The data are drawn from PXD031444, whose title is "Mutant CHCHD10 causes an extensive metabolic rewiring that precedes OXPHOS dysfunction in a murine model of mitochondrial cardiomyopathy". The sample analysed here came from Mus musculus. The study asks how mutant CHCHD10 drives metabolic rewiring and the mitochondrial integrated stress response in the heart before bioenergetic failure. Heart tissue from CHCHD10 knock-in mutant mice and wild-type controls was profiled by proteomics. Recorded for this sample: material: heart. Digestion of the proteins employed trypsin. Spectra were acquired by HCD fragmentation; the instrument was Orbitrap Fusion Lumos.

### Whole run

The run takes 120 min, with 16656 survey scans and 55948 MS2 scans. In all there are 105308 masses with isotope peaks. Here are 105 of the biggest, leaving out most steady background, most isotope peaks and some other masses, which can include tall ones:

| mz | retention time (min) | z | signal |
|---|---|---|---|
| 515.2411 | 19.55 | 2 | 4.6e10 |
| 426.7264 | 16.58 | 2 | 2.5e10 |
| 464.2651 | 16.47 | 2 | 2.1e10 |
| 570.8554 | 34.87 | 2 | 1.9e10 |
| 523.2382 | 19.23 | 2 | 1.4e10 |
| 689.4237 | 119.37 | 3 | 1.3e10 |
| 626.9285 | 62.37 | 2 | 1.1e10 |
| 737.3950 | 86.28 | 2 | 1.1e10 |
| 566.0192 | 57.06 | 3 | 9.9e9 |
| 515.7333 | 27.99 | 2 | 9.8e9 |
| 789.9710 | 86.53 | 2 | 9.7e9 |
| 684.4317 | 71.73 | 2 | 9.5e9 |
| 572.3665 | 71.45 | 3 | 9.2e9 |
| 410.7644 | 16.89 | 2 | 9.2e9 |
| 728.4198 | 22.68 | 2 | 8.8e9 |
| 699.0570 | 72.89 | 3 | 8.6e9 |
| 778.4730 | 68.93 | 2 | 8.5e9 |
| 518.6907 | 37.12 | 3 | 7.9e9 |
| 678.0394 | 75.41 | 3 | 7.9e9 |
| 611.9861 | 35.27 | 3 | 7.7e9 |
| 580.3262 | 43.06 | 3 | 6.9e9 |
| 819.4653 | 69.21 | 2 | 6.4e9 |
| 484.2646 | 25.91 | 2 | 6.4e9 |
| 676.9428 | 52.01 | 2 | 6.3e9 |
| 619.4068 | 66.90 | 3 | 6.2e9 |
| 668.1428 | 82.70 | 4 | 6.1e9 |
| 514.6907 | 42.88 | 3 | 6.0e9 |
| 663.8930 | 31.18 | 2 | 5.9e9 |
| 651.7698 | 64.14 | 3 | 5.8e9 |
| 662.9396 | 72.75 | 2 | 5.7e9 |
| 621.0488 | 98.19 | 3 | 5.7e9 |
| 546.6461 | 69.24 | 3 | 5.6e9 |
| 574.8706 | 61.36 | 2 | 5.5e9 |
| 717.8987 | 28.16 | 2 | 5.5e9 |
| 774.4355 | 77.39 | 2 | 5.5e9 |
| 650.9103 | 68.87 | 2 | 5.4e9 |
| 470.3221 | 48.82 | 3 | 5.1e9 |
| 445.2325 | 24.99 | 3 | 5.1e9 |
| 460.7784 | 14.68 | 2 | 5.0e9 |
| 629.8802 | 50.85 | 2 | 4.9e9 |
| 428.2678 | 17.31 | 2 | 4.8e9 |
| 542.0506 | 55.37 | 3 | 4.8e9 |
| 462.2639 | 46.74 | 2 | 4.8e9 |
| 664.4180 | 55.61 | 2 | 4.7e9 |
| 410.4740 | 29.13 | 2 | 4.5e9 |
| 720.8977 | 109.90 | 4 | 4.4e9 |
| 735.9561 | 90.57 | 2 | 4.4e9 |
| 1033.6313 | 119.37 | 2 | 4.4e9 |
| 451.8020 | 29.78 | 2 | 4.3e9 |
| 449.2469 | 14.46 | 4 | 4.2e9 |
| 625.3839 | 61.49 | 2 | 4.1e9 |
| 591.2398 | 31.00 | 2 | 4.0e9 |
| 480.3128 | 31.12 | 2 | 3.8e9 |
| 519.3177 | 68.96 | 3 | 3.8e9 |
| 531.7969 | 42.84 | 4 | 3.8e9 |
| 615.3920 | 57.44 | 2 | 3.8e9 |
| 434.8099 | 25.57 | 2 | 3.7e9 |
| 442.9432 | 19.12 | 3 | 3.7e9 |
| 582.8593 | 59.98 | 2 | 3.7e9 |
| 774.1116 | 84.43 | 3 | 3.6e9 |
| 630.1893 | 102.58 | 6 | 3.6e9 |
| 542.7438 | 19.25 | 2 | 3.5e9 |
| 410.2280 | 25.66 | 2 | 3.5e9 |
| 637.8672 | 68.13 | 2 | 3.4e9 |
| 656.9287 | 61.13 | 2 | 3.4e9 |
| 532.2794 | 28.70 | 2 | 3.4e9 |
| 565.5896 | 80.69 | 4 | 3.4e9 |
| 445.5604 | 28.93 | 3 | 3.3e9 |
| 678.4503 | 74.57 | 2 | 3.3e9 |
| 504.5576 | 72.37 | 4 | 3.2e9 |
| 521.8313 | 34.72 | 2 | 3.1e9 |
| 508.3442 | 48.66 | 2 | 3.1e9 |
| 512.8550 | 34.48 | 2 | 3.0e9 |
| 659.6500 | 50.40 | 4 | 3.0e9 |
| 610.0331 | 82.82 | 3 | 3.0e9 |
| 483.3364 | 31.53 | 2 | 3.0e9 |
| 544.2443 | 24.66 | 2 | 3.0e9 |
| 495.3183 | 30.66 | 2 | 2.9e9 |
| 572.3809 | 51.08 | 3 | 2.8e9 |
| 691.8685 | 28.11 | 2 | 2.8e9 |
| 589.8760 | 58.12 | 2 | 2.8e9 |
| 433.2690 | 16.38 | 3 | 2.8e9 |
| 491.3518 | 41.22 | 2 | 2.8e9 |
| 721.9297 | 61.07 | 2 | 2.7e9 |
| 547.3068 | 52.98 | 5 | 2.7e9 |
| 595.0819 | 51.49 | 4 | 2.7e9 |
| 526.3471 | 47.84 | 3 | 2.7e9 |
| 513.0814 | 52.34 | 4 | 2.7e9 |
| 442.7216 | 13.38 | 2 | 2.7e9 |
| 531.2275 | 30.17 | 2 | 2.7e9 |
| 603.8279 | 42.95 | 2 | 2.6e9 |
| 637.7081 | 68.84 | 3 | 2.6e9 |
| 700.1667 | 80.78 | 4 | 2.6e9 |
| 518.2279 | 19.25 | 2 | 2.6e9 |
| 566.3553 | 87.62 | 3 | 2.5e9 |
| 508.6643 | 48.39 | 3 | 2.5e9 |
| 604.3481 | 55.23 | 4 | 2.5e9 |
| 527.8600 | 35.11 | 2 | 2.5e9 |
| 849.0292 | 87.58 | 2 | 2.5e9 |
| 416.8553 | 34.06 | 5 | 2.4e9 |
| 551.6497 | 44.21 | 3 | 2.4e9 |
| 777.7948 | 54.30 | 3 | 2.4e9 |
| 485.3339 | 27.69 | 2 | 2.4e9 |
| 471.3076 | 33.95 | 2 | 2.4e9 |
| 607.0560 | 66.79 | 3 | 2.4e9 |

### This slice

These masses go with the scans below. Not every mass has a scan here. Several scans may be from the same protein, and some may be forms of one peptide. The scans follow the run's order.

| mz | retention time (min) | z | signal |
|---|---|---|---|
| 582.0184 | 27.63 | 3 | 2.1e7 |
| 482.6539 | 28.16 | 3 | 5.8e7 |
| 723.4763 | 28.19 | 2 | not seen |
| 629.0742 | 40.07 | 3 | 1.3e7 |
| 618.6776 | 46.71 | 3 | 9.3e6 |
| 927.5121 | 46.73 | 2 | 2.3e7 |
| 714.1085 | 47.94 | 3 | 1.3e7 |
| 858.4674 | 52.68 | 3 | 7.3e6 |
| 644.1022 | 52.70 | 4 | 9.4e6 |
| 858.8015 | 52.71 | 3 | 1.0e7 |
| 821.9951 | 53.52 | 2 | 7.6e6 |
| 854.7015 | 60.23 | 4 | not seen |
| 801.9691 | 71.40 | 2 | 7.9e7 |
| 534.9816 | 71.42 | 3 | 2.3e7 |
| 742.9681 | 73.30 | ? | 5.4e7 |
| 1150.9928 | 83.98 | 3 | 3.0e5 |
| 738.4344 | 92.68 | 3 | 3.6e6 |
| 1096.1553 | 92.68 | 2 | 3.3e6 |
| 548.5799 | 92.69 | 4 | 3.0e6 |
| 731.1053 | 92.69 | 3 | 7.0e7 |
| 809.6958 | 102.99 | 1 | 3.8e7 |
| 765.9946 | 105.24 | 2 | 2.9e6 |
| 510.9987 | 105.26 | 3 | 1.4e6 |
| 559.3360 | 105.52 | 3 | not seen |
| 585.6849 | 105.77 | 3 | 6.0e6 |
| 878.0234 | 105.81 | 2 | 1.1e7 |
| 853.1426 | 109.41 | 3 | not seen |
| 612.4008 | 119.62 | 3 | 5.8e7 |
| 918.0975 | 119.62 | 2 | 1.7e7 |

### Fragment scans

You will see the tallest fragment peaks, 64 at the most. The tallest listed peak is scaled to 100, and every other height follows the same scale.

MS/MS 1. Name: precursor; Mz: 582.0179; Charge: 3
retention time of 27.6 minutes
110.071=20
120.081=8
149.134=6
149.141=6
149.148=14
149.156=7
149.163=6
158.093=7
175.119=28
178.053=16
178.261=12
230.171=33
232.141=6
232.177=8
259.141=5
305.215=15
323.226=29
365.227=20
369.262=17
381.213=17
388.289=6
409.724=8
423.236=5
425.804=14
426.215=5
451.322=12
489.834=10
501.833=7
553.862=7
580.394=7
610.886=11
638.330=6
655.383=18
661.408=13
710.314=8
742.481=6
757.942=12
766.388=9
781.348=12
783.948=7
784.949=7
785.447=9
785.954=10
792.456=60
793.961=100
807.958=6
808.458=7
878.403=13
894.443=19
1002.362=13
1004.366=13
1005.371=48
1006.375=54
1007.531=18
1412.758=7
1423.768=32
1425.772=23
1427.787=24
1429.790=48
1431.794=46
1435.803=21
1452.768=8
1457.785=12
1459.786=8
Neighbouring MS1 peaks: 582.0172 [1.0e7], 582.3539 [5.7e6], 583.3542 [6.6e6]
Explained peaks:
120.081 → Imm-F
158.093 → y1-NH3
175.119 → y1
259.141 → y2-NH3
305.215 → intact tag
369.262 → b1²⁺
423.236 → y3
425.804 → b2²⁺
489.834 → b3²⁺
553.862 → b4²⁺
610.886 → b5²⁺
638.330 → y5
661.408 → b6²⁺
766.388 → y6
894.443 → y7
1007.531 → y8
Interpretation: (tmtpro)-K(tmtpro)IQQNTFTR
Conf.: near certain
Protein: Filamin-C (Flnc, Q8VHX6) (or a close relative)

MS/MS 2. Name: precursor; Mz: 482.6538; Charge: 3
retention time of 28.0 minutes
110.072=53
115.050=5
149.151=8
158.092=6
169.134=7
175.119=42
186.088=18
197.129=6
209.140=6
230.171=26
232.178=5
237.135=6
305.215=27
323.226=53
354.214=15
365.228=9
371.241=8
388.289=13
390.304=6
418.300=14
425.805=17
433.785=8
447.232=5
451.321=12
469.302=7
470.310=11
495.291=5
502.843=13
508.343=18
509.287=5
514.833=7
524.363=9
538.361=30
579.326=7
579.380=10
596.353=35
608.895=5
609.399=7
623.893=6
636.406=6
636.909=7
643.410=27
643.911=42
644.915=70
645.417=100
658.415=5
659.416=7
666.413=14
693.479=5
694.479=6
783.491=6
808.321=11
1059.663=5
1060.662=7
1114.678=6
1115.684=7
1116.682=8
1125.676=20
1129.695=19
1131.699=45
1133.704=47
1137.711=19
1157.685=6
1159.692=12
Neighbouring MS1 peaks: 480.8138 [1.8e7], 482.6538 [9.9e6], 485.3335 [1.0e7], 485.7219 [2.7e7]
Explained peaks:
158.092 → y1-NH3
175.119 → y1
305.215 → intact tag
354.214 → y3-NH3
371.241 → y3
390.304 → a1
418.300 → b1
425.805 → b2²⁺
502.843 → b4²⁺
514.833 → y7²⁺
538.361 → b5²⁺
579.326 → y6-NH3
596.353 → y6
Interpretation: (tmtpro)-LK(tmtpro)PGAPVR
Conf.: near certain
Protein: Filamin-C (Flnc, Q8VHX6)

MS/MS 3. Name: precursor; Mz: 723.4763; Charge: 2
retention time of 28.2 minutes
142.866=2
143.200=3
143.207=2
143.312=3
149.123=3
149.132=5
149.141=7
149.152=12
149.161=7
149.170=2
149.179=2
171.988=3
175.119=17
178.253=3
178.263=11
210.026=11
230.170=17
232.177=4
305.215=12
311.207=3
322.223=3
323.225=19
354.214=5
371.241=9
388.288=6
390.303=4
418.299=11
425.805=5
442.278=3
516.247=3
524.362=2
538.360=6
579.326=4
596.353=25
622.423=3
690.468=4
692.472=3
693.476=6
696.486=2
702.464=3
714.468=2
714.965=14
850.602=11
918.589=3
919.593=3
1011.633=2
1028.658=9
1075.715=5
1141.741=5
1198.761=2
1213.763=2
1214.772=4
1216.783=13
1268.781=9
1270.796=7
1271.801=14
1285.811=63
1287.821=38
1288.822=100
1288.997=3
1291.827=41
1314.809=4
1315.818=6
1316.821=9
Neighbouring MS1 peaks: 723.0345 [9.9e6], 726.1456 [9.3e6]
Same neutral mass as scan 2, in a different charge state and at about the same time. Recurring here: scan 2's b1, b5²⁺, y1, y3 and y6.
Explained peaks:
175.119 → y1
305.215 → intact tag
354.214 → y3-NH3
371.241 → y3
390.303 → a1
418.299 → b1
442.278 → y4
538.360 → b5²⁺
579.326 → y6-NH3
596.353 → y6
714.468 → parent-H2O²⁺
714.965 → parent-NH3²⁺
850.602 → b2
1011.633 → y7-NH3
1028.658 → y7
1075.715 → b5
Interpretation: (tmtpro)-LK(tmtpro)PGAPVR
Conf.: very likely
Protein: Filamin-C (Flnc, Q8VHX6)

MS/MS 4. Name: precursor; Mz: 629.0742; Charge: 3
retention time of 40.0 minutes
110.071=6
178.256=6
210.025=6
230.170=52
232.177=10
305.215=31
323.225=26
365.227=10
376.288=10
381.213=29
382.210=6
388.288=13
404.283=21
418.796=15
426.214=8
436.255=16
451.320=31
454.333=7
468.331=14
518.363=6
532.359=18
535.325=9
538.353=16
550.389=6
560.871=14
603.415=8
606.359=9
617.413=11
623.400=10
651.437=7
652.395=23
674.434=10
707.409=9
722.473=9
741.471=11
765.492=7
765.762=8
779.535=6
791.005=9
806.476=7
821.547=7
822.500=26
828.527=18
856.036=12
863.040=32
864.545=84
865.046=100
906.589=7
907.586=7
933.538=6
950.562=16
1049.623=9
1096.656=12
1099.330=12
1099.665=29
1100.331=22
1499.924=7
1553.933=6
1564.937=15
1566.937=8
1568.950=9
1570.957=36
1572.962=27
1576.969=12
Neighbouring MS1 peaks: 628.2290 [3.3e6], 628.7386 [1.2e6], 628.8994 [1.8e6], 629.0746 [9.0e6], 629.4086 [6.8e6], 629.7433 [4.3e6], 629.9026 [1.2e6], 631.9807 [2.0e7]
Explained peaks:
305.215 → intact tag
376.288 → a1
404.283 → b1
418.796 → b2²⁺
451.320 → y1
468.331 → b3²⁺
532.359 → b4²⁺
538.353 → y2
560.871 → b5²⁺
617.413 → b6²⁺
623.400 → parent-NH3³⁺
652.395 → y3
674.434 → b7²⁺
741.471 → y8²⁺
822.500 → y5
933.538 → y6-NH3
950.562 → y6
1049.623 → y7
Interpretation: (tmtpro)-VK(tmtpro)VQGLNSK(tmtpro)
Conf.: near certain
Protein: Filamin-C (Flnc, Q8VHX6)

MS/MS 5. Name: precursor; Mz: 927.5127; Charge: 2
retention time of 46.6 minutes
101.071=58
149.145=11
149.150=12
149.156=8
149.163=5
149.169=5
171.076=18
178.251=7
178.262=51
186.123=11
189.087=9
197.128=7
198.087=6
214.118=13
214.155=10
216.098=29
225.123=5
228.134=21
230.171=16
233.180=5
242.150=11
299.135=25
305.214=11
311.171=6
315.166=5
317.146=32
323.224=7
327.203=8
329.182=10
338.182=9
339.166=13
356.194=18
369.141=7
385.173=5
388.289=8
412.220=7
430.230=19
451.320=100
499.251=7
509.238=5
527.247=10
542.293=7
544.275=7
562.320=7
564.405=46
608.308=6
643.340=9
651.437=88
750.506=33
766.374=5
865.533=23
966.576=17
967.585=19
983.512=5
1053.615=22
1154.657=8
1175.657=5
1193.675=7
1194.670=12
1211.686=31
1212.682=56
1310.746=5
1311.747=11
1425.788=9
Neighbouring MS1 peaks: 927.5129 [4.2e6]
Explained peaks:
101.071 → Imm-Q
171.076 → b2-H2O
186.123 → internal-NV-CO
189.087 → b2
198.087 → internal-SQ-H2O
214.118 → internal-NV
214.155 → internal-QL-CO
216.098 → internal-SQ
228.134 → internal-LN
242.150 → internal-QL
299.135 → b3-H2O
305.214 → intact tag
311.171 → internal-SQL-H2O
317.146 → b3
327.203 → internal-LNV
329.182 → internal-SQL
356.194 → internal-QLN
412.220 → b4-H2O
430.230 → b4
451.320 → y1
527.247 → b5-NH3
544.275 → b5
564.405 → y2
643.340 → b6
651.437 → y3
750.506 → y4
865.533 → y5
966.576 → y6
967.585 → y6+i
1053.615 → y7
1154.657 → y8
1193.675 → y9-H2O
1194.670 → y9-NH3
1211.686 → y9
1310.746 → y10
Interpretation: TSQLNVGTSTDVSLK(tmtpro)
Conf.: near certain
Protein: Filamin-C (Flnc, Q8VHX6)

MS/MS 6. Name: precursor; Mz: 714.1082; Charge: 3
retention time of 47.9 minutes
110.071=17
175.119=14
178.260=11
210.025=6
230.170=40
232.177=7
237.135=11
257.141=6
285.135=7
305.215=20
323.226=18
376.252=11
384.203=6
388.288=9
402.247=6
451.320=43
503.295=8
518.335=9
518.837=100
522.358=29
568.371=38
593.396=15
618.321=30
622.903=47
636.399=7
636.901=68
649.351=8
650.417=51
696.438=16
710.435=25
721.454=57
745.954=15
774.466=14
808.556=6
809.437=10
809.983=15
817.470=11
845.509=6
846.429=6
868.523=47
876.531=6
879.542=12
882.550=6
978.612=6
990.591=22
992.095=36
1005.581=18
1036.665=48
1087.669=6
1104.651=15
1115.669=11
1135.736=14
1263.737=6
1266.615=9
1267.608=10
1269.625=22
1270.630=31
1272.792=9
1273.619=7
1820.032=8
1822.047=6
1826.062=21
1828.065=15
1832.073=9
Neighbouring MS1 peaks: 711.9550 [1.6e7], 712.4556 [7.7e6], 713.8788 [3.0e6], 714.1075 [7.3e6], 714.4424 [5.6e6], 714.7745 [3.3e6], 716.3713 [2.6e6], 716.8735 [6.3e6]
Explained peaks:
110.071 → Imm-H
237.135 → internal-VH
257.141 → internal-HF-CO
285.135 → internal-HF
305.215 → intact tag
376.252 → b1
384.203 → internal-VHF
451.320 → y1
503.295 → y7²⁺
518.837 → b4²⁺
522.358 → y2
568.371 → b5²⁺
593.396 → y3
636.901 → b6²⁺
650.417 → y4
710.435 → b7²⁺
721.454 → y5
745.954 → b8²⁺
774.466 → b9²⁺
808.556 → b2
809.983 → b10²⁺
845.509 → b11²⁺
868.523 → y6
1005.581 → y7
1036.665 → b4
1104.651 → y8
1135.736 → b5
1272.792 → b6
Interpretation: (tmtpro)-AK(tmtpro)LDVHFAGAAK(tmtpro)
Conf.: near certain
Protein: Filamin-C (Flnc, Q8VHX6)

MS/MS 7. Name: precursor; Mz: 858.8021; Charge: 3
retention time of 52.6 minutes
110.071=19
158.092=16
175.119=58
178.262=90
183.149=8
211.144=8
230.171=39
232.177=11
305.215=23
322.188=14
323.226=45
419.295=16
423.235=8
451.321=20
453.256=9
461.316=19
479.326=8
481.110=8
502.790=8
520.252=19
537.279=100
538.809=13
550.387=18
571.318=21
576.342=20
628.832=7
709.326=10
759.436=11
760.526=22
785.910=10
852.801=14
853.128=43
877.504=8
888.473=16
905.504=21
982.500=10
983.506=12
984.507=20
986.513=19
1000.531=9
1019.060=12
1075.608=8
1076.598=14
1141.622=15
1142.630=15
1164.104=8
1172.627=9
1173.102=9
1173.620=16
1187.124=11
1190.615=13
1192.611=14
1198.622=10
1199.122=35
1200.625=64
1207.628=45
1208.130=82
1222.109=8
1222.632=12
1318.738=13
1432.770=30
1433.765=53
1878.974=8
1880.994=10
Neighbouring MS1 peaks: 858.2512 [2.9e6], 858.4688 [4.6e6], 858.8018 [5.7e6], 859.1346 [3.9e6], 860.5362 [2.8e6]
Explained peaks:
158.092 → y1-NH3
175.119 → y1
305.215 → intact tag
322.188 → y2
423.235 → y3
453.256 → b5²⁺
461.316 → b1
502.790 → b6²⁺
520.252 → y4-NH3
537.279 → y4
571.318 → y7²⁺
576.342 → b2
628.832 → y8²⁺
709.326 → y6
759.436 → b4-NH3
877.504 → a5
888.473 → b5-NH3
905.504 → b5
1019.060 → b13²⁺
1075.608 → b7
1141.622 → y7
1142.630 → y7+i
1432.770 → b10
1433.765 → b10+i
1878.974 → y14-H2O
Interpretation: (tmtpro)-RDTVEVALEDK(tmtpro)GDNTFR isolated at M+1
Conf.: near certain
Protein: Filamin-C (Flnc, Q8VHX6)

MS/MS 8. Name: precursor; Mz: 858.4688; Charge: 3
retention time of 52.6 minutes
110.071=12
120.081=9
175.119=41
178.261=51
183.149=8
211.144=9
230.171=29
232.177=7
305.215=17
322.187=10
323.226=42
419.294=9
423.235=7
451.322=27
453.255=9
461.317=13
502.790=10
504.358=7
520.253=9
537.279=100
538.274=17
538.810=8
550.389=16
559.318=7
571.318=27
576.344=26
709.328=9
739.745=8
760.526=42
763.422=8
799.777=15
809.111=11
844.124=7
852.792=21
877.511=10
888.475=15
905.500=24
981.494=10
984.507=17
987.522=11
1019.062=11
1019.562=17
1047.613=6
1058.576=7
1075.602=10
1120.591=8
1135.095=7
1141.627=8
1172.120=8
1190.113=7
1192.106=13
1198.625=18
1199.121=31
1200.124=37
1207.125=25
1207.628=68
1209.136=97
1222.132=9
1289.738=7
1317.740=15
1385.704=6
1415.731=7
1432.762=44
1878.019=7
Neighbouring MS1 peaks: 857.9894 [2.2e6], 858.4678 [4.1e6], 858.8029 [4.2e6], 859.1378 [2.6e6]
Explained peaks:
120.081 → Imm-F
175.119 → y1
305.215 → intact tag
322.187 → y2
423.235 → y3
453.255 → b5²⁺
461.317 → b1
502.790 → b6²⁺
520.253 → y4-NH3
537.279 → y4
559.318 → b2-NH3
571.318 → y7²⁺
576.344 → b2
709.328 → y6
852.792 → parent-NH3³⁺
877.511 → a5
888.475 → b5-NH3
905.500 → b5
1019.062 → b13²⁺
1019.562 → b13²⁺+i
1047.613 → a7
1058.576 → b7-NH3
1075.602 → b7
1141.627 → y7
1289.738 → a9
1317.740 → b9
1385.704 → y9
1415.731 → b10-NH3
1432.762 → b10
Interpretation: (tmtpro)-RDTVEVALEDK(tmtpro)GDNTFR
Conf.: near certain
Protein: Filamin-C (Flnc, Q8VHX6)

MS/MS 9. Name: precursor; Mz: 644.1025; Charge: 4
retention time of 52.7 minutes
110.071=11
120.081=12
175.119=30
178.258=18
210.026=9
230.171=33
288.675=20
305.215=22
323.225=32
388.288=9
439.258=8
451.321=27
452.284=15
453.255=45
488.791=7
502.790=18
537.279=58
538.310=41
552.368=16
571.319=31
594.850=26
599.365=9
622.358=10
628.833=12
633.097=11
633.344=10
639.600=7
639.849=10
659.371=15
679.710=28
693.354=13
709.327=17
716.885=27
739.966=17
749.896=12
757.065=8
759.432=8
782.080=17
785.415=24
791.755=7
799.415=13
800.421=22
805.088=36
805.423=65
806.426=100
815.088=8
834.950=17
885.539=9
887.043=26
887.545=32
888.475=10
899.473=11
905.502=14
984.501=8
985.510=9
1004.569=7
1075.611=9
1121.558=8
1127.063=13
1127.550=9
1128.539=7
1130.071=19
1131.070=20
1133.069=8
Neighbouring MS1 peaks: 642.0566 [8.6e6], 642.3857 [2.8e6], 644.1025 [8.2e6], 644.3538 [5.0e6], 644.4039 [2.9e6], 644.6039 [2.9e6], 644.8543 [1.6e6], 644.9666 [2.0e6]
The same neutral mass as scan 8, at another charge and at about the same time. The peaks in common include scan 8's b5, b5²⁺, b6²⁺, b7, y1, y4, y6 and y7²⁺.
Explained peaks:
120.081 → Imm-F
175.119 → y1
288.675 → b2²⁺
305.215 → intact tag
453.255 → b5²⁺
502.790 → b6²⁺
537.279 → y4
538.310 → b7²⁺
571.319 → y7²⁺
594.850 → b8²⁺
622.358 → b11³⁺
628.833 → y8²⁺
639.600 → parent-H2O⁴⁺
639.849 → parent-NH3⁴⁺
659.371 → b9²⁺
679.710 → b13³⁺
693.354 → y9²⁺
709.327 → y6
716.885 → b10²⁺
749.896 → y10²⁺
759.432 → b4-NH3
785.415 → y11²⁺
834.950 → y12²⁺
888.475 → b5-NH3
899.473 → y13²⁺
905.502 → b5
1004.569 → b6
1075.611 → b7
Interpretation: (tmtpro)-RDTVEVALEDK(tmtpro)GDNTFR
Conf.: near certain
Protein: Filamin-C (Flnc, Q8VHX6)

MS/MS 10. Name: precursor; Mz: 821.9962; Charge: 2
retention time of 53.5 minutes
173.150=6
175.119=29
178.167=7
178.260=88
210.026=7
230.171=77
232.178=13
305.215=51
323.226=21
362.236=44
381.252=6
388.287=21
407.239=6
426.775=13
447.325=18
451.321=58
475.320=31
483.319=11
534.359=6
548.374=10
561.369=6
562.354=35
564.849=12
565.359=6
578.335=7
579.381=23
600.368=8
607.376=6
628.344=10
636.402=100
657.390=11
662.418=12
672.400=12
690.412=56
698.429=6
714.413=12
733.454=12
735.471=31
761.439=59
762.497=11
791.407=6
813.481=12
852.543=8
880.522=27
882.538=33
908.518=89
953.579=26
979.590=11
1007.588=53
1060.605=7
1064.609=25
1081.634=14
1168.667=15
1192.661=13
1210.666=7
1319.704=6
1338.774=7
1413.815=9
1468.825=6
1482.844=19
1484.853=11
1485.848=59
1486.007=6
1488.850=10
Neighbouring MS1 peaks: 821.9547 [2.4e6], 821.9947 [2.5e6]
Explained peaks:
305.215 → intact tag
362.236 → b1
447.325 → a2
451.321 → y1
475.320 → b2
534.359 → a3
561.369 → y2-H2O
562.354 → b3
579.381 → y2
636.402 → y3
662.418 → a4
672.400 → b4-H2O
690.412 → b4
735.471 → y4
813.481 → parent-NH3²⁺
880.522 → a6
882.538 → y5
908.518 → b6
953.579 → y6
979.590 → a7
1007.588 → b7
1064.609 → b8
1081.634 → y7
1168.667 → y8
1192.661 → b9
Interpretation: (tmtpro)-GLSQAFVGQK(tmtpro)
Conf.: near certain
Protein: Filamin-C (Flnc, Q8VHX6)

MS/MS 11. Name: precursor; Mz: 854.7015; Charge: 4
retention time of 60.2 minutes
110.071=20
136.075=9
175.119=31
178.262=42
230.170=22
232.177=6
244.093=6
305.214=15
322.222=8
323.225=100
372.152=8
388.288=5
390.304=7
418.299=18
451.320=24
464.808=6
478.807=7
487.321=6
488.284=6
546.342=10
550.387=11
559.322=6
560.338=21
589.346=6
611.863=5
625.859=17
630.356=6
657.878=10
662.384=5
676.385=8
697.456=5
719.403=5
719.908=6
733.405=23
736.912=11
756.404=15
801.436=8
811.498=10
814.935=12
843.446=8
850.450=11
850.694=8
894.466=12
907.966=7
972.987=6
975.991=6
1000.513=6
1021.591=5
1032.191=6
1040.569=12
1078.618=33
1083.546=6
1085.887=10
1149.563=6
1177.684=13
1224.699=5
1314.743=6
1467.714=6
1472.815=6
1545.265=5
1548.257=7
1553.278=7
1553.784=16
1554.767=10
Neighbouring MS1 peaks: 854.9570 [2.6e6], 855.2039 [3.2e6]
Explained peaks: none
Interpretation: no reliable match

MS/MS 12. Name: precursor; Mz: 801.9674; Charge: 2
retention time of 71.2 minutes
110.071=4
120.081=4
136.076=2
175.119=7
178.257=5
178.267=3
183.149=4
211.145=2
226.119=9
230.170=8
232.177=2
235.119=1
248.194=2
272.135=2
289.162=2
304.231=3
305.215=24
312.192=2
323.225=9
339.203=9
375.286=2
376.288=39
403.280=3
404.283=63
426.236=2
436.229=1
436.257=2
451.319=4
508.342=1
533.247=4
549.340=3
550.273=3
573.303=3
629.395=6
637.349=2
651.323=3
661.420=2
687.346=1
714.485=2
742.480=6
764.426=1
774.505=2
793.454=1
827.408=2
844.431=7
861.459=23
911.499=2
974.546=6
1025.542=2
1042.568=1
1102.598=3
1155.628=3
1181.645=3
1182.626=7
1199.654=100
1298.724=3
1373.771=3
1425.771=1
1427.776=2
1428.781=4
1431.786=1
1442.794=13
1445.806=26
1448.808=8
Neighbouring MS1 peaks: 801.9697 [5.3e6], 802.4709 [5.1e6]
Explained peaks:
120.081 → Imm-F
175.119 → y1
183.149 → internal-LP-CO
211.145 → internal-LP
226.119 → internal-PQ
272.135 → y2-NH3
289.162 → y2
305.215 → intact tag
312.192 → internal-PIT
339.203 → internal-PQL
376.288 → a1
404.283 → b1
426.236 → internal-PITN
436.229 → y3
436.257 → internal-PQLP
533.247 → y4-NH3
549.340 → internal-PQLPI
550.273 → y4
573.303 → internal-PITNF
629.395 → b3
651.323 → y5
687.346 → internal-PITNFN
714.485 → a4
742.480 → b4
793.454 → parent-NH3²⁺
844.431 → y7-NH3
861.459 → y7
974.546 → y8
1102.598 → y9
1181.645 → y10-H2O
1182.626 → y10-NH3
1199.654 → y10
Interpretation: (tmtpro)-VPQLPITNFNR
Conf.: near certain
Protein: Filamin-C (Flnc, Q8VHX6)

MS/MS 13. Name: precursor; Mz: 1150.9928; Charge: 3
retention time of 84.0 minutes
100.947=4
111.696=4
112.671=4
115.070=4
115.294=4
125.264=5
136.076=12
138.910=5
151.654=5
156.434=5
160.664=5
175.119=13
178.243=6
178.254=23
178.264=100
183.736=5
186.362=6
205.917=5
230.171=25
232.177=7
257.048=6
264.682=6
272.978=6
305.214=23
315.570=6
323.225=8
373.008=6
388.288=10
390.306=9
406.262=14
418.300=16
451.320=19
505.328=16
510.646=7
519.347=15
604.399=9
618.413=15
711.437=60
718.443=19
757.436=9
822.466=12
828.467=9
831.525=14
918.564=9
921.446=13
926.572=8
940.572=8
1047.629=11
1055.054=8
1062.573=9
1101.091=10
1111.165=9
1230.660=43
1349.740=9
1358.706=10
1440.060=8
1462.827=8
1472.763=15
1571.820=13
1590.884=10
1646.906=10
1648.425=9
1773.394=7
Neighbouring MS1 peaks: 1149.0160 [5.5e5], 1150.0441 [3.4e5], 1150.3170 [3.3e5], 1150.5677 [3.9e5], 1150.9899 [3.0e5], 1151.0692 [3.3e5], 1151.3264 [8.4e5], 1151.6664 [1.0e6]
Explained peaks:
115.070 → y2-NH3²⁺
175.119 → y1
305.214 → intact tag
390.306 → a1
418.300 → b1
519.347 → b2
618.413 → b3
757.436 → y7
828.467 → y8
940.572 → b12²⁺
1047.629 → b7
1062.573 → y10
1111.165 → b15²⁺
1230.660 → y12
1358.706 → y13
1472.763 → y14
1571.820 → y15
Interpretation: (tmtpro)-LTVTSLQETGLK(tmtpro)VNQPASFAVQLNGAR
Conf.: very likely
Protein: Filamin-C (Flnc, Q8VHX6)

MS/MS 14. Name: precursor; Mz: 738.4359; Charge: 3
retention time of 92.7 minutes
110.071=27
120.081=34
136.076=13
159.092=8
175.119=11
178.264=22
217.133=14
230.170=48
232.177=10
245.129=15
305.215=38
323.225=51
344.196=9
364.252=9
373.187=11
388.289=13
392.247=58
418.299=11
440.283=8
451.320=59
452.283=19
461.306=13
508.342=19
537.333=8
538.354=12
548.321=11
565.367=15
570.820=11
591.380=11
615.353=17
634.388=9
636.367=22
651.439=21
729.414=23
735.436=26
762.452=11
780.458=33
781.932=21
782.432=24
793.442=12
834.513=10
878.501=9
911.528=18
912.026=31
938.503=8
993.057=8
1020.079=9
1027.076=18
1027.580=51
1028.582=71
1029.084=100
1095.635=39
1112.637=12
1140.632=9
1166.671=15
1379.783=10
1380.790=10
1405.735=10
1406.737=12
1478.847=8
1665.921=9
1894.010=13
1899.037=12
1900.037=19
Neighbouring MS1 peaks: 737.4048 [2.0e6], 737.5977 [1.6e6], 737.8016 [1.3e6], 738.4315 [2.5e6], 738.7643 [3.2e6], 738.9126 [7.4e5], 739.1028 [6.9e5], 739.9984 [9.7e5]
Explained peaks:
120.081 → Imm-F
305.215 → intact tag
344.196 → internal-PFV
364.252 → a1
392.247 → b1
451.320 → y1
461.306 → a2
538.354 → y2
548.321 → y7²⁺
636.367 → b3
651.439 → y3
735.436 → b4
780.458 → y12-H2O²⁺
911.528 → y14²⁺
912.026 → y14²⁺+i
1095.635 → y7
1166.671 → y8
1379.783 → y10
1380.790 → y10+i
1478.847 → y11
Interpretation: (tmtpro)-SPFVVNVAPPLDLSK(tmtpro) plus a sodium ion in place of a proton (+21.982 Da), site not determined
Conf.: very likely
Protein: Filamin-C (Flnc, Q8VHX6)

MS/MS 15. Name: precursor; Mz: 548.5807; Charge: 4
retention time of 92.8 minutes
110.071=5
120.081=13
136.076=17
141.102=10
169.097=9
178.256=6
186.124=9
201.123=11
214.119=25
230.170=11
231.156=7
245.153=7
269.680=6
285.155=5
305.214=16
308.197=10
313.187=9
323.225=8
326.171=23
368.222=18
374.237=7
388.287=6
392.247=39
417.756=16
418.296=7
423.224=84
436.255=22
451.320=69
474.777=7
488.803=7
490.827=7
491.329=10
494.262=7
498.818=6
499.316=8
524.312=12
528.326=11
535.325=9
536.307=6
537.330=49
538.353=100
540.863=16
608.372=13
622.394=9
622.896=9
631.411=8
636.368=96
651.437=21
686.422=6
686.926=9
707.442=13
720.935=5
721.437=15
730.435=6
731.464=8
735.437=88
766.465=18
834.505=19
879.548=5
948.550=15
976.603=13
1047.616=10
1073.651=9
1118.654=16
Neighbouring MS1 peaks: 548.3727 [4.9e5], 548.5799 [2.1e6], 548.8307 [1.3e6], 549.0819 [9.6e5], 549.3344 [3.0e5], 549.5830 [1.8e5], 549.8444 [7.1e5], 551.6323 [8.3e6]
Compared with scan 14, this peptide measures about 21.99 Da lighter. Shared peaks include that scan's b1, b3, b4, y1, y2 and y3. Shifted by that mass, divided by the ion's charge: that scan's y7 to 1073.651, y7²⁺ to 537.330.
Explained peaks:
120.081 → Imm-F
141.102 → internal-AP-CO
169.097 → internal-AP
186.124 → internal-VN-CO
201.123 → internal-LS
214.119 → internal-VN
269.680 → y2²⁺
285.155 → internal-NVA
305.214 → intact tag
308.197 → internal-PPL
313.187 → internal-VVN
326.171 → internal-PLD
392.247 → b1
423.224 → internal-PPLD
451.320 → y1
488.803 → y6²⁺
528.326 → y7-H2O²⁺
536.307 → internal-PPLDL
537.330 → y7²⁺
538.353 → y2
608.372 → a3
636.368 → b3
651.437 → y3
707.442 → a4
735.437 → b4
766.465 → y4
834.505 → b5
879.548 → y5
948.550 → b6
976.603 → y6
1047.616 → b7
1073.651 → y7
1118.654 → b8
Interpretation: (tmtpro)-SPFVVNVAPPLDLSK(tmtpro)
Conf.: near certain
Protein: Filamin-C (Flnc, Q8VHX6)

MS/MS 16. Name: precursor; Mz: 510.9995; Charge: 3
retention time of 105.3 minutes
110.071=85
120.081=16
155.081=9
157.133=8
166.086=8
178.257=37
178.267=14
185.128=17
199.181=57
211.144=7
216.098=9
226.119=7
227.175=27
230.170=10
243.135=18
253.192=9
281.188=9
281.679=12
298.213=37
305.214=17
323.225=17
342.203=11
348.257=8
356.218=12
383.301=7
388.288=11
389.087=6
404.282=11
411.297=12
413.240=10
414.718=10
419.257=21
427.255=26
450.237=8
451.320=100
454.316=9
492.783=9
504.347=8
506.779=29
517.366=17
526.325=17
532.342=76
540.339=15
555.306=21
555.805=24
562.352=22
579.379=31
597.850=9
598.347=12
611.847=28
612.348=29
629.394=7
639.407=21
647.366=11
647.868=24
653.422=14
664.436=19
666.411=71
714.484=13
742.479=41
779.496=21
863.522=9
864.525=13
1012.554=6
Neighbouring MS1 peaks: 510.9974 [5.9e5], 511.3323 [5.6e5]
Explained peaks:
199.181 → a2
227.175 → b2
281.679 → y2-NH3²⁺
298.213 → b3
305.214 → intact tag
342.203 → internal-LEV
356.218 → internal-LLE
383.301 → a4
411.297 → b4
427.255 → internal-ALLE
451.320 → y1
562.352 → y2-NH3
579.379 → y2
653.422 → b6
666.411 → y3
779.496 → y4
Interpretation: LIALLEVLSQK(tmtpro)
Conf.: near certain
Protein: Filamin-C (Flnc, Q8VHX6) (or a close relative)

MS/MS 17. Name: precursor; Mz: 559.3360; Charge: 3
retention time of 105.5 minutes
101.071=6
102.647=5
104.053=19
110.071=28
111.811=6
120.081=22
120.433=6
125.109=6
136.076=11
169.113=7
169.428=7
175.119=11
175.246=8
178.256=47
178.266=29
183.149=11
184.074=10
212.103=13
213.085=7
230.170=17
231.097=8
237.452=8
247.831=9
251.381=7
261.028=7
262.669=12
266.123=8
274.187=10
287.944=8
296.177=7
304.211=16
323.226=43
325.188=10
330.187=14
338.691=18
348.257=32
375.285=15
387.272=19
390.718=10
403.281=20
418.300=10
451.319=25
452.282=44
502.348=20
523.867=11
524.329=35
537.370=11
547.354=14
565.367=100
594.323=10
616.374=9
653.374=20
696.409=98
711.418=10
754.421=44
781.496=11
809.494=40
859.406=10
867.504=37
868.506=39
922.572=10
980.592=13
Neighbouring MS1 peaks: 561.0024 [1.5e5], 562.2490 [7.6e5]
Explained peaks:
104.053 → Imm-M
110.071 → Imm-H
120.081 → Imm-F
175.119 → y1
213.085 → internal-TE-H2O
231.097 → internal-TE
262.669 → y4²⁺
274.187 → y2
387.272 → y3
452.282 → b1
524.329 → y4
537.370 → a2
547.354 → b2-H2O
565.367 → b2
653.374 → y5
696.409 → b3
754.421 → y6
781.496 → a4
809.494 → b4
867.504 → y7
868.506 → y7+i
922.572 → b5
980.592 → y8
Interpretation: (tmtpro)-FIMILTEHLVR
Conf.: near certain
Protein: Nuclear cap-binding protein subunit 1 (Ncbp1, Q3UYV9)

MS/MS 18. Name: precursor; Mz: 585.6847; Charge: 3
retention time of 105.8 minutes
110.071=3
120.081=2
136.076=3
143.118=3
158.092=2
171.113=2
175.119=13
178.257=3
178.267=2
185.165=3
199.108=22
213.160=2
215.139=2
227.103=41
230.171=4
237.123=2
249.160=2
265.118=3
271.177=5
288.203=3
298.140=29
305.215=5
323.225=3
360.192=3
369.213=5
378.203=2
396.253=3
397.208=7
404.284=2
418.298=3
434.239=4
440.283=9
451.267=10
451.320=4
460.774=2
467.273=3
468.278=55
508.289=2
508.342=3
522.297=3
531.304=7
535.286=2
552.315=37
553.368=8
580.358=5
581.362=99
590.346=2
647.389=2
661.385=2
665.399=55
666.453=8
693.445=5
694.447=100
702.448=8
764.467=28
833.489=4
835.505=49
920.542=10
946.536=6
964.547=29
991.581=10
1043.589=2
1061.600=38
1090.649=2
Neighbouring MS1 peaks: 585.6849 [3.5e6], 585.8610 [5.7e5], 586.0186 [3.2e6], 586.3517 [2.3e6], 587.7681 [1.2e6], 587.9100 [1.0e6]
Explained peaks:
136.076 → Imm-Y
143.118 → internal-AV-CO
158.092 → y1-NH3
171.113 → internal-AV
175.119 → y1
185.165 → internal-VI-CO
199.108 → internal-PE-CO
213.160 → internal-VI
215.139 → internal-IT
227.103 → internal-PE
237.123 → internal-TY-CO
265.118 → internal-TY
271.177 → y2-NH3
288.203 → y2
298.140 → internal-PEA
305.215 → intact tag
360.192 → internal-ITY-H2O
378.203 → internal-ITY
397.208 → internal-PEAV
434.239 → y3-NH3
440.283 → a1
451.267 → y3
468.278 → b1
522.297 → y9-H2O²⁺
531.304 → y9²⁺
535.286 → y4-NH3
552.315 → y4
553.368 → a2
581.362 → b2
647.389 → y5-H2O
665.399 → y5
666.453 → a3
694.447 → b3
764.467 → y6
835.505 → y7
920.542 → b5
946.536 → y8-H2O
964.547 → y8
991.581 → b6
1043.589 → y9-H2O
1061.600 → y9
1090.649 → b7
Interpretation: (tmtpro)-YLLPEAVITYIR
Conf.: near certain
Protein: Nicotinamide/nicotinic acid mononucleotide adenylyltransferase 3 (Nmnat3, Q99JR6)

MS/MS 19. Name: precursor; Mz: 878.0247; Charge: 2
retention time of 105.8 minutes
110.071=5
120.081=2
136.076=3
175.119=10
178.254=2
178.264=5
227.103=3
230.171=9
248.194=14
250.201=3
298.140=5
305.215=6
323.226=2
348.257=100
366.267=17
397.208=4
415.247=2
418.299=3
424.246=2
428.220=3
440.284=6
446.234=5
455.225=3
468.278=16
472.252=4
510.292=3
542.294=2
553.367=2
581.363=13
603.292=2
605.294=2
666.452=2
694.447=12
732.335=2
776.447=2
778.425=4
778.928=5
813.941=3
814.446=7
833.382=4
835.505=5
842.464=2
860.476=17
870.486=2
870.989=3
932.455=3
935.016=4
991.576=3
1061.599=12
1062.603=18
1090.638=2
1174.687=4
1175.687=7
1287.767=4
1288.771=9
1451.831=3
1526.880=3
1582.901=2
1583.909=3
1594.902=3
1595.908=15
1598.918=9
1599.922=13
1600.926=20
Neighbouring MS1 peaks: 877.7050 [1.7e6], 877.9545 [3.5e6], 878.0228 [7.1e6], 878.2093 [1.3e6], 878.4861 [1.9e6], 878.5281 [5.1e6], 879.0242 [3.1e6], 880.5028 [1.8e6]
Same neutral mass as scan 18, in a different charge state and at about the same time. Recurring here: that scan's b1, b2, b3, b6, b7, y1, y7 and y9.
Explained peaks:
136.076 → Imm-Y
175.119 → y1
298.140 → internal-PEA
305.215 → intact tag
397.208 → internal-PEAV
440.284 → a1
468.278 → b1
510.292 → internal-PEAVI
553.367 → a2
581.363 → b2
666.452 → a3
694.447 → b3
835.505 → y7
991.576 → b6
1061.599 → y9
1090.638 → b7
1174.687 → y10
1287.767 → y11
Interpretation: (tmtpro)-YLLPEAVITYIR
Conf.: near certain
Protein: Nicotinamide/nicotinic acid mononucleotide adenylyltransferase 3 (Nmnat3, Q99JR6)
Probably mixed in: (tmtpro)-LAASEAATAISHQAIQILGGM(ox)GYVTEMPAER (4+, m/z 877.45): y4 472.252, y5 603.292, y6 732.335, b5 776.447, y7 833.382, y8 932.455

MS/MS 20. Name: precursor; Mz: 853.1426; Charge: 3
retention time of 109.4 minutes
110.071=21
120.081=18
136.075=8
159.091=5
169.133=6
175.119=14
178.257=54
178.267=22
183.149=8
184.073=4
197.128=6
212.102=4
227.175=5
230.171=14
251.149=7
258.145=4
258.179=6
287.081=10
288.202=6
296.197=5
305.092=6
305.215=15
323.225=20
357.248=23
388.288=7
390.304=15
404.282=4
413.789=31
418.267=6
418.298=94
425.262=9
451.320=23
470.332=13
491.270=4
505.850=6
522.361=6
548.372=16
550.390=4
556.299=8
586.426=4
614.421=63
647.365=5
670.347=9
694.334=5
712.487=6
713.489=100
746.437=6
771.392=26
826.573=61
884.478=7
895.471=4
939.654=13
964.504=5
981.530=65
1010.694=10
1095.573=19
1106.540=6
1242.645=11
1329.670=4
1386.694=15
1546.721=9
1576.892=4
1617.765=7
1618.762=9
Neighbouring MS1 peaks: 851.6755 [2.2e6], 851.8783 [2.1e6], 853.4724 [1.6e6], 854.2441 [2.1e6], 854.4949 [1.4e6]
Explained peaks:
110.071 → Imm-H
120.081 → Imm-F
169.133 → internal-PV-CO
175.119 → y1
197.128 → internal-PV
212.102 → internal-NP
227.175 → internal-LL
251.149 → internal-HL
287.081 → internal-C(cam)GS-H2O
288.202 → y2
296.197 → internal-PVV
305.092 → internal-C(cam)GS
305.215 → intact tag
390.304 → a1
418.298 → b1
425.262 → y3
491.270 → y8²⁺
556.299 → y4
586.426 → a3
614.421 → b3
670.347 → y5
694.334 → internal-PITNMH
713.489 → b4
771.392 → y6
826.573 → b5
884.478 → y7
939.654 → b6
964.504 → y8-NH3
981.530 → y8
1010.694 → b7
1095.573 → y9
1242.645 → y10
1329.670 → y11
1386.694 → y12
1546.721 → y13
1617.765 → y14
1618.762 → y14+i
Interpretation: (tmtpro)-IPVVLLAC(cam)GSFNPITNMHLR isolated at M+1
Conf.: near certain
Protein: Nicotinamide/nicotinic acid mononucleotide adenylyltransferase 3 (Nmnat3, Q99JR6)

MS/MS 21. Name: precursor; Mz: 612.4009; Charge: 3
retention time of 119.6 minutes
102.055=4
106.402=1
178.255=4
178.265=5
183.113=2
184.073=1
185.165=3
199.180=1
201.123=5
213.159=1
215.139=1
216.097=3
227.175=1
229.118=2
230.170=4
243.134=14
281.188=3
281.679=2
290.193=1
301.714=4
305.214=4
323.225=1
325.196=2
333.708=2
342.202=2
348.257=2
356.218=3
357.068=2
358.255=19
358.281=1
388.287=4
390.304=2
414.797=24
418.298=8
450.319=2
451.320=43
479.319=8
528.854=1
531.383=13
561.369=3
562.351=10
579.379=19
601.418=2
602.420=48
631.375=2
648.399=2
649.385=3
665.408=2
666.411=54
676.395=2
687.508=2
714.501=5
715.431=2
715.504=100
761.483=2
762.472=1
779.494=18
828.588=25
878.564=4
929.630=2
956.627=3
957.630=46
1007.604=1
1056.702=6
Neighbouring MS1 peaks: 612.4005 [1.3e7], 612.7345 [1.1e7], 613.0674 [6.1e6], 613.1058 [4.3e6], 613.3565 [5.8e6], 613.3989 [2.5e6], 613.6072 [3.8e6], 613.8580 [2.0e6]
Compared with scan 16, this peptide measures about 304.20 Da heavier. The peaks in common include scan 16's y1, y2, y3 and y4. Moved by the same mass: that scan's b2 to 531.383, b3 to 602.420, b4 to 715.504, b6 to 957.630.
Explained peaks:
102.055 → Imm-E
183.113 → internal-LS-H2O
185.165 → internal-VL-CO
199.180 → internal-LL-CO
201.123 → internal-LS
213.159 → internal-VL
215.139 → internal-LE-CO
216.097 → internal-SQ
227.175 → internal-LL
229.118 → internal-EV
243.134 → internal-LE
281.679 → y2-NH3²⁺
290.193 → y2²⁺
305.214 → intact tag
325.196 → y3-NH3²⁺
333.708 → y3²⁺
342.202 → internal-LEV
356.218 → internal-LLE
390.304 → a1
418.298 → b1
451.320 → y1
531.383 → b2
561.369 → y2-H2O
562.351 → y2-NH3
579.379 → y2
602.420 → b3
648.399 → y3-H2O
649.385 → y3-NH3
666.411 → y3
687.508 → a4
715.504 → b4
761.483 → y4-H2O
762.472 → y4-NH3
779.494 → y4
828.588 → b5
878.564 → y5
929.630 → a6
957.630 → b6
1007.604 → y6
1056.702 → b7
Interpretation: (tmtpro)-LIALLEVLSQK(tmtpro)
Conf.: near certain
Protein: Filamin-C (Flnc, Q8VHX6) (or a close relative)

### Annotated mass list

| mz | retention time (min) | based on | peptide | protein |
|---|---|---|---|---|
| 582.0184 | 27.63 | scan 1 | (tmtpro)-K(tmtpro)IQQNTFTR | Flnc (or a close relative) |
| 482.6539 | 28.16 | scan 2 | (tmtpro)-LK(tmtpro)PGAPVR | Flnc |
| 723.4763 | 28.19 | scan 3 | (tmtpro)-LK(tmtpro)PGAPVR | Flnc |
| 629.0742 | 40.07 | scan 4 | (tmtpro)-VK(tmtpro)VQGLNSK(tmtpro) | Flnc |
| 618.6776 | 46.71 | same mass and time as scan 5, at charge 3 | TSQLNVGTSTDVSLK(tmtpro) | Flnc |
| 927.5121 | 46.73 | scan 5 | TSQLNVGTSTDVSLK(tmtpro) | Flnc |
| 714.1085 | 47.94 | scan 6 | (tmtpro)-AK(tmtpro)LDVHFAGAAK(tmtpro) | Flnc |
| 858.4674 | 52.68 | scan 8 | (tmtpro)-RDTVEVALEDK(tmtpro)GDNTFR | Flnc |
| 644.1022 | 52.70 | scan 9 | (tmtpro)-RDTVEVALEDK(tmtpro)GDNTFR | Flnc |
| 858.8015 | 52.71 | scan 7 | (tmtpro)-RDTVEVALEDK(tmtpro)GDNTFR isolated at M+1 | Flnc |
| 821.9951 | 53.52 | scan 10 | (tmtpro)-GLSQAFVGQK(tmtpro) | Flnc |
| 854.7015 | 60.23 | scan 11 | no label | - |
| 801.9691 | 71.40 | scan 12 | (tmtpro)-VPQLPITNFNR | Flnc |
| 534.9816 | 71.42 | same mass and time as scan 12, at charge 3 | (tmtpro)-VPQLPITNFNR | Flnc |
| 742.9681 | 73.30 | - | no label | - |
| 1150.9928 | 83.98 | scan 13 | (tmtpro)-LTVTSLQETGLK(tmtpro)VNQPASFAVQLNGAR | Flnc |
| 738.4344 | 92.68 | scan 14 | (tmtpro)-SPFVVNVAPPLDLSK(tmtpro), carrying a sodium ion in place of a proton (+21.982 Da) at an undetermined site | Flnc |
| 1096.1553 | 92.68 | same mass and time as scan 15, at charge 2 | (tmtpro)-SPFVVNVAPPLDLSK(tmtpro) | Flnc |
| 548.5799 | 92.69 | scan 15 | (tmtpro)-SPFVVNVAPPLDLSK(tmtpro) | Flnc |
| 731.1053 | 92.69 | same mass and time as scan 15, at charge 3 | (tmtpro)-SPFVVNVAPPLDLSK(tmtpro) | Flnc |
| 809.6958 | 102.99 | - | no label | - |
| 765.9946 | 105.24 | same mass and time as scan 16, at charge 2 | LIALLEVLSQK(tmtpro) | Flnc (or a close relative) |
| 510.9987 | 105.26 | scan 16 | LIALLEVLSQK(tmtpro) | Flnc (or a close relative) |
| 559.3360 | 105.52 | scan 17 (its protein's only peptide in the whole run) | (tmtpro)-FIMILTEHLVR | Ncbp1 (rests on one peptide) |
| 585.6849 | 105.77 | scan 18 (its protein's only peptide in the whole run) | (tmtpro)-YLLPEAVITYIR | Nmnat3 (rests on one peptide) |
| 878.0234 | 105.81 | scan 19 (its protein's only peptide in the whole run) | (tmtpro)-YLLPEAVITYIR | Nmnat3 (rests on one peptide) |
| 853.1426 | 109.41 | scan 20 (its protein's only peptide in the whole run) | (tmtpro)-IPVVLLAC(cam)GSFNPITNMHLR isolated at M+1 | Nmnat3 (rests on one peptide) |
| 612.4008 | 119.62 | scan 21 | (tmtpro)-LIALLEVLSQK(tmtpro) | Flnc (or a close relative) |
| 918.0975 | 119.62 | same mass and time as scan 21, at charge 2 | (tmtpro)-LIALLEVLSQK(tmtpro) | Flnc (or a close relative) |

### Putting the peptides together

- Scans 1, 2, 3, 4, 5, 6, 7, 8, 9, 10, 12, 13, 14, 15, 16 and 21: 11 peptides of Filamin-C (Flnc, Q8VHX6). These scans cover residues 37-45, 71-81, 174-184, 263-270, 422-438, 901-912, 955-978, 1955-1969, 2412-2438 and 2645-2654 of its 2726 residues. 2 of the peptides could also come from a close relative.
- Scans 18, 19 and 20: 2 peptides of Nicotinamide/nicotinic acid mononucleotide adenylyltransferase 3 (Nmnat3, Q99JR6). These scans cover residues 5-24 and 216-227 of its 245 residues.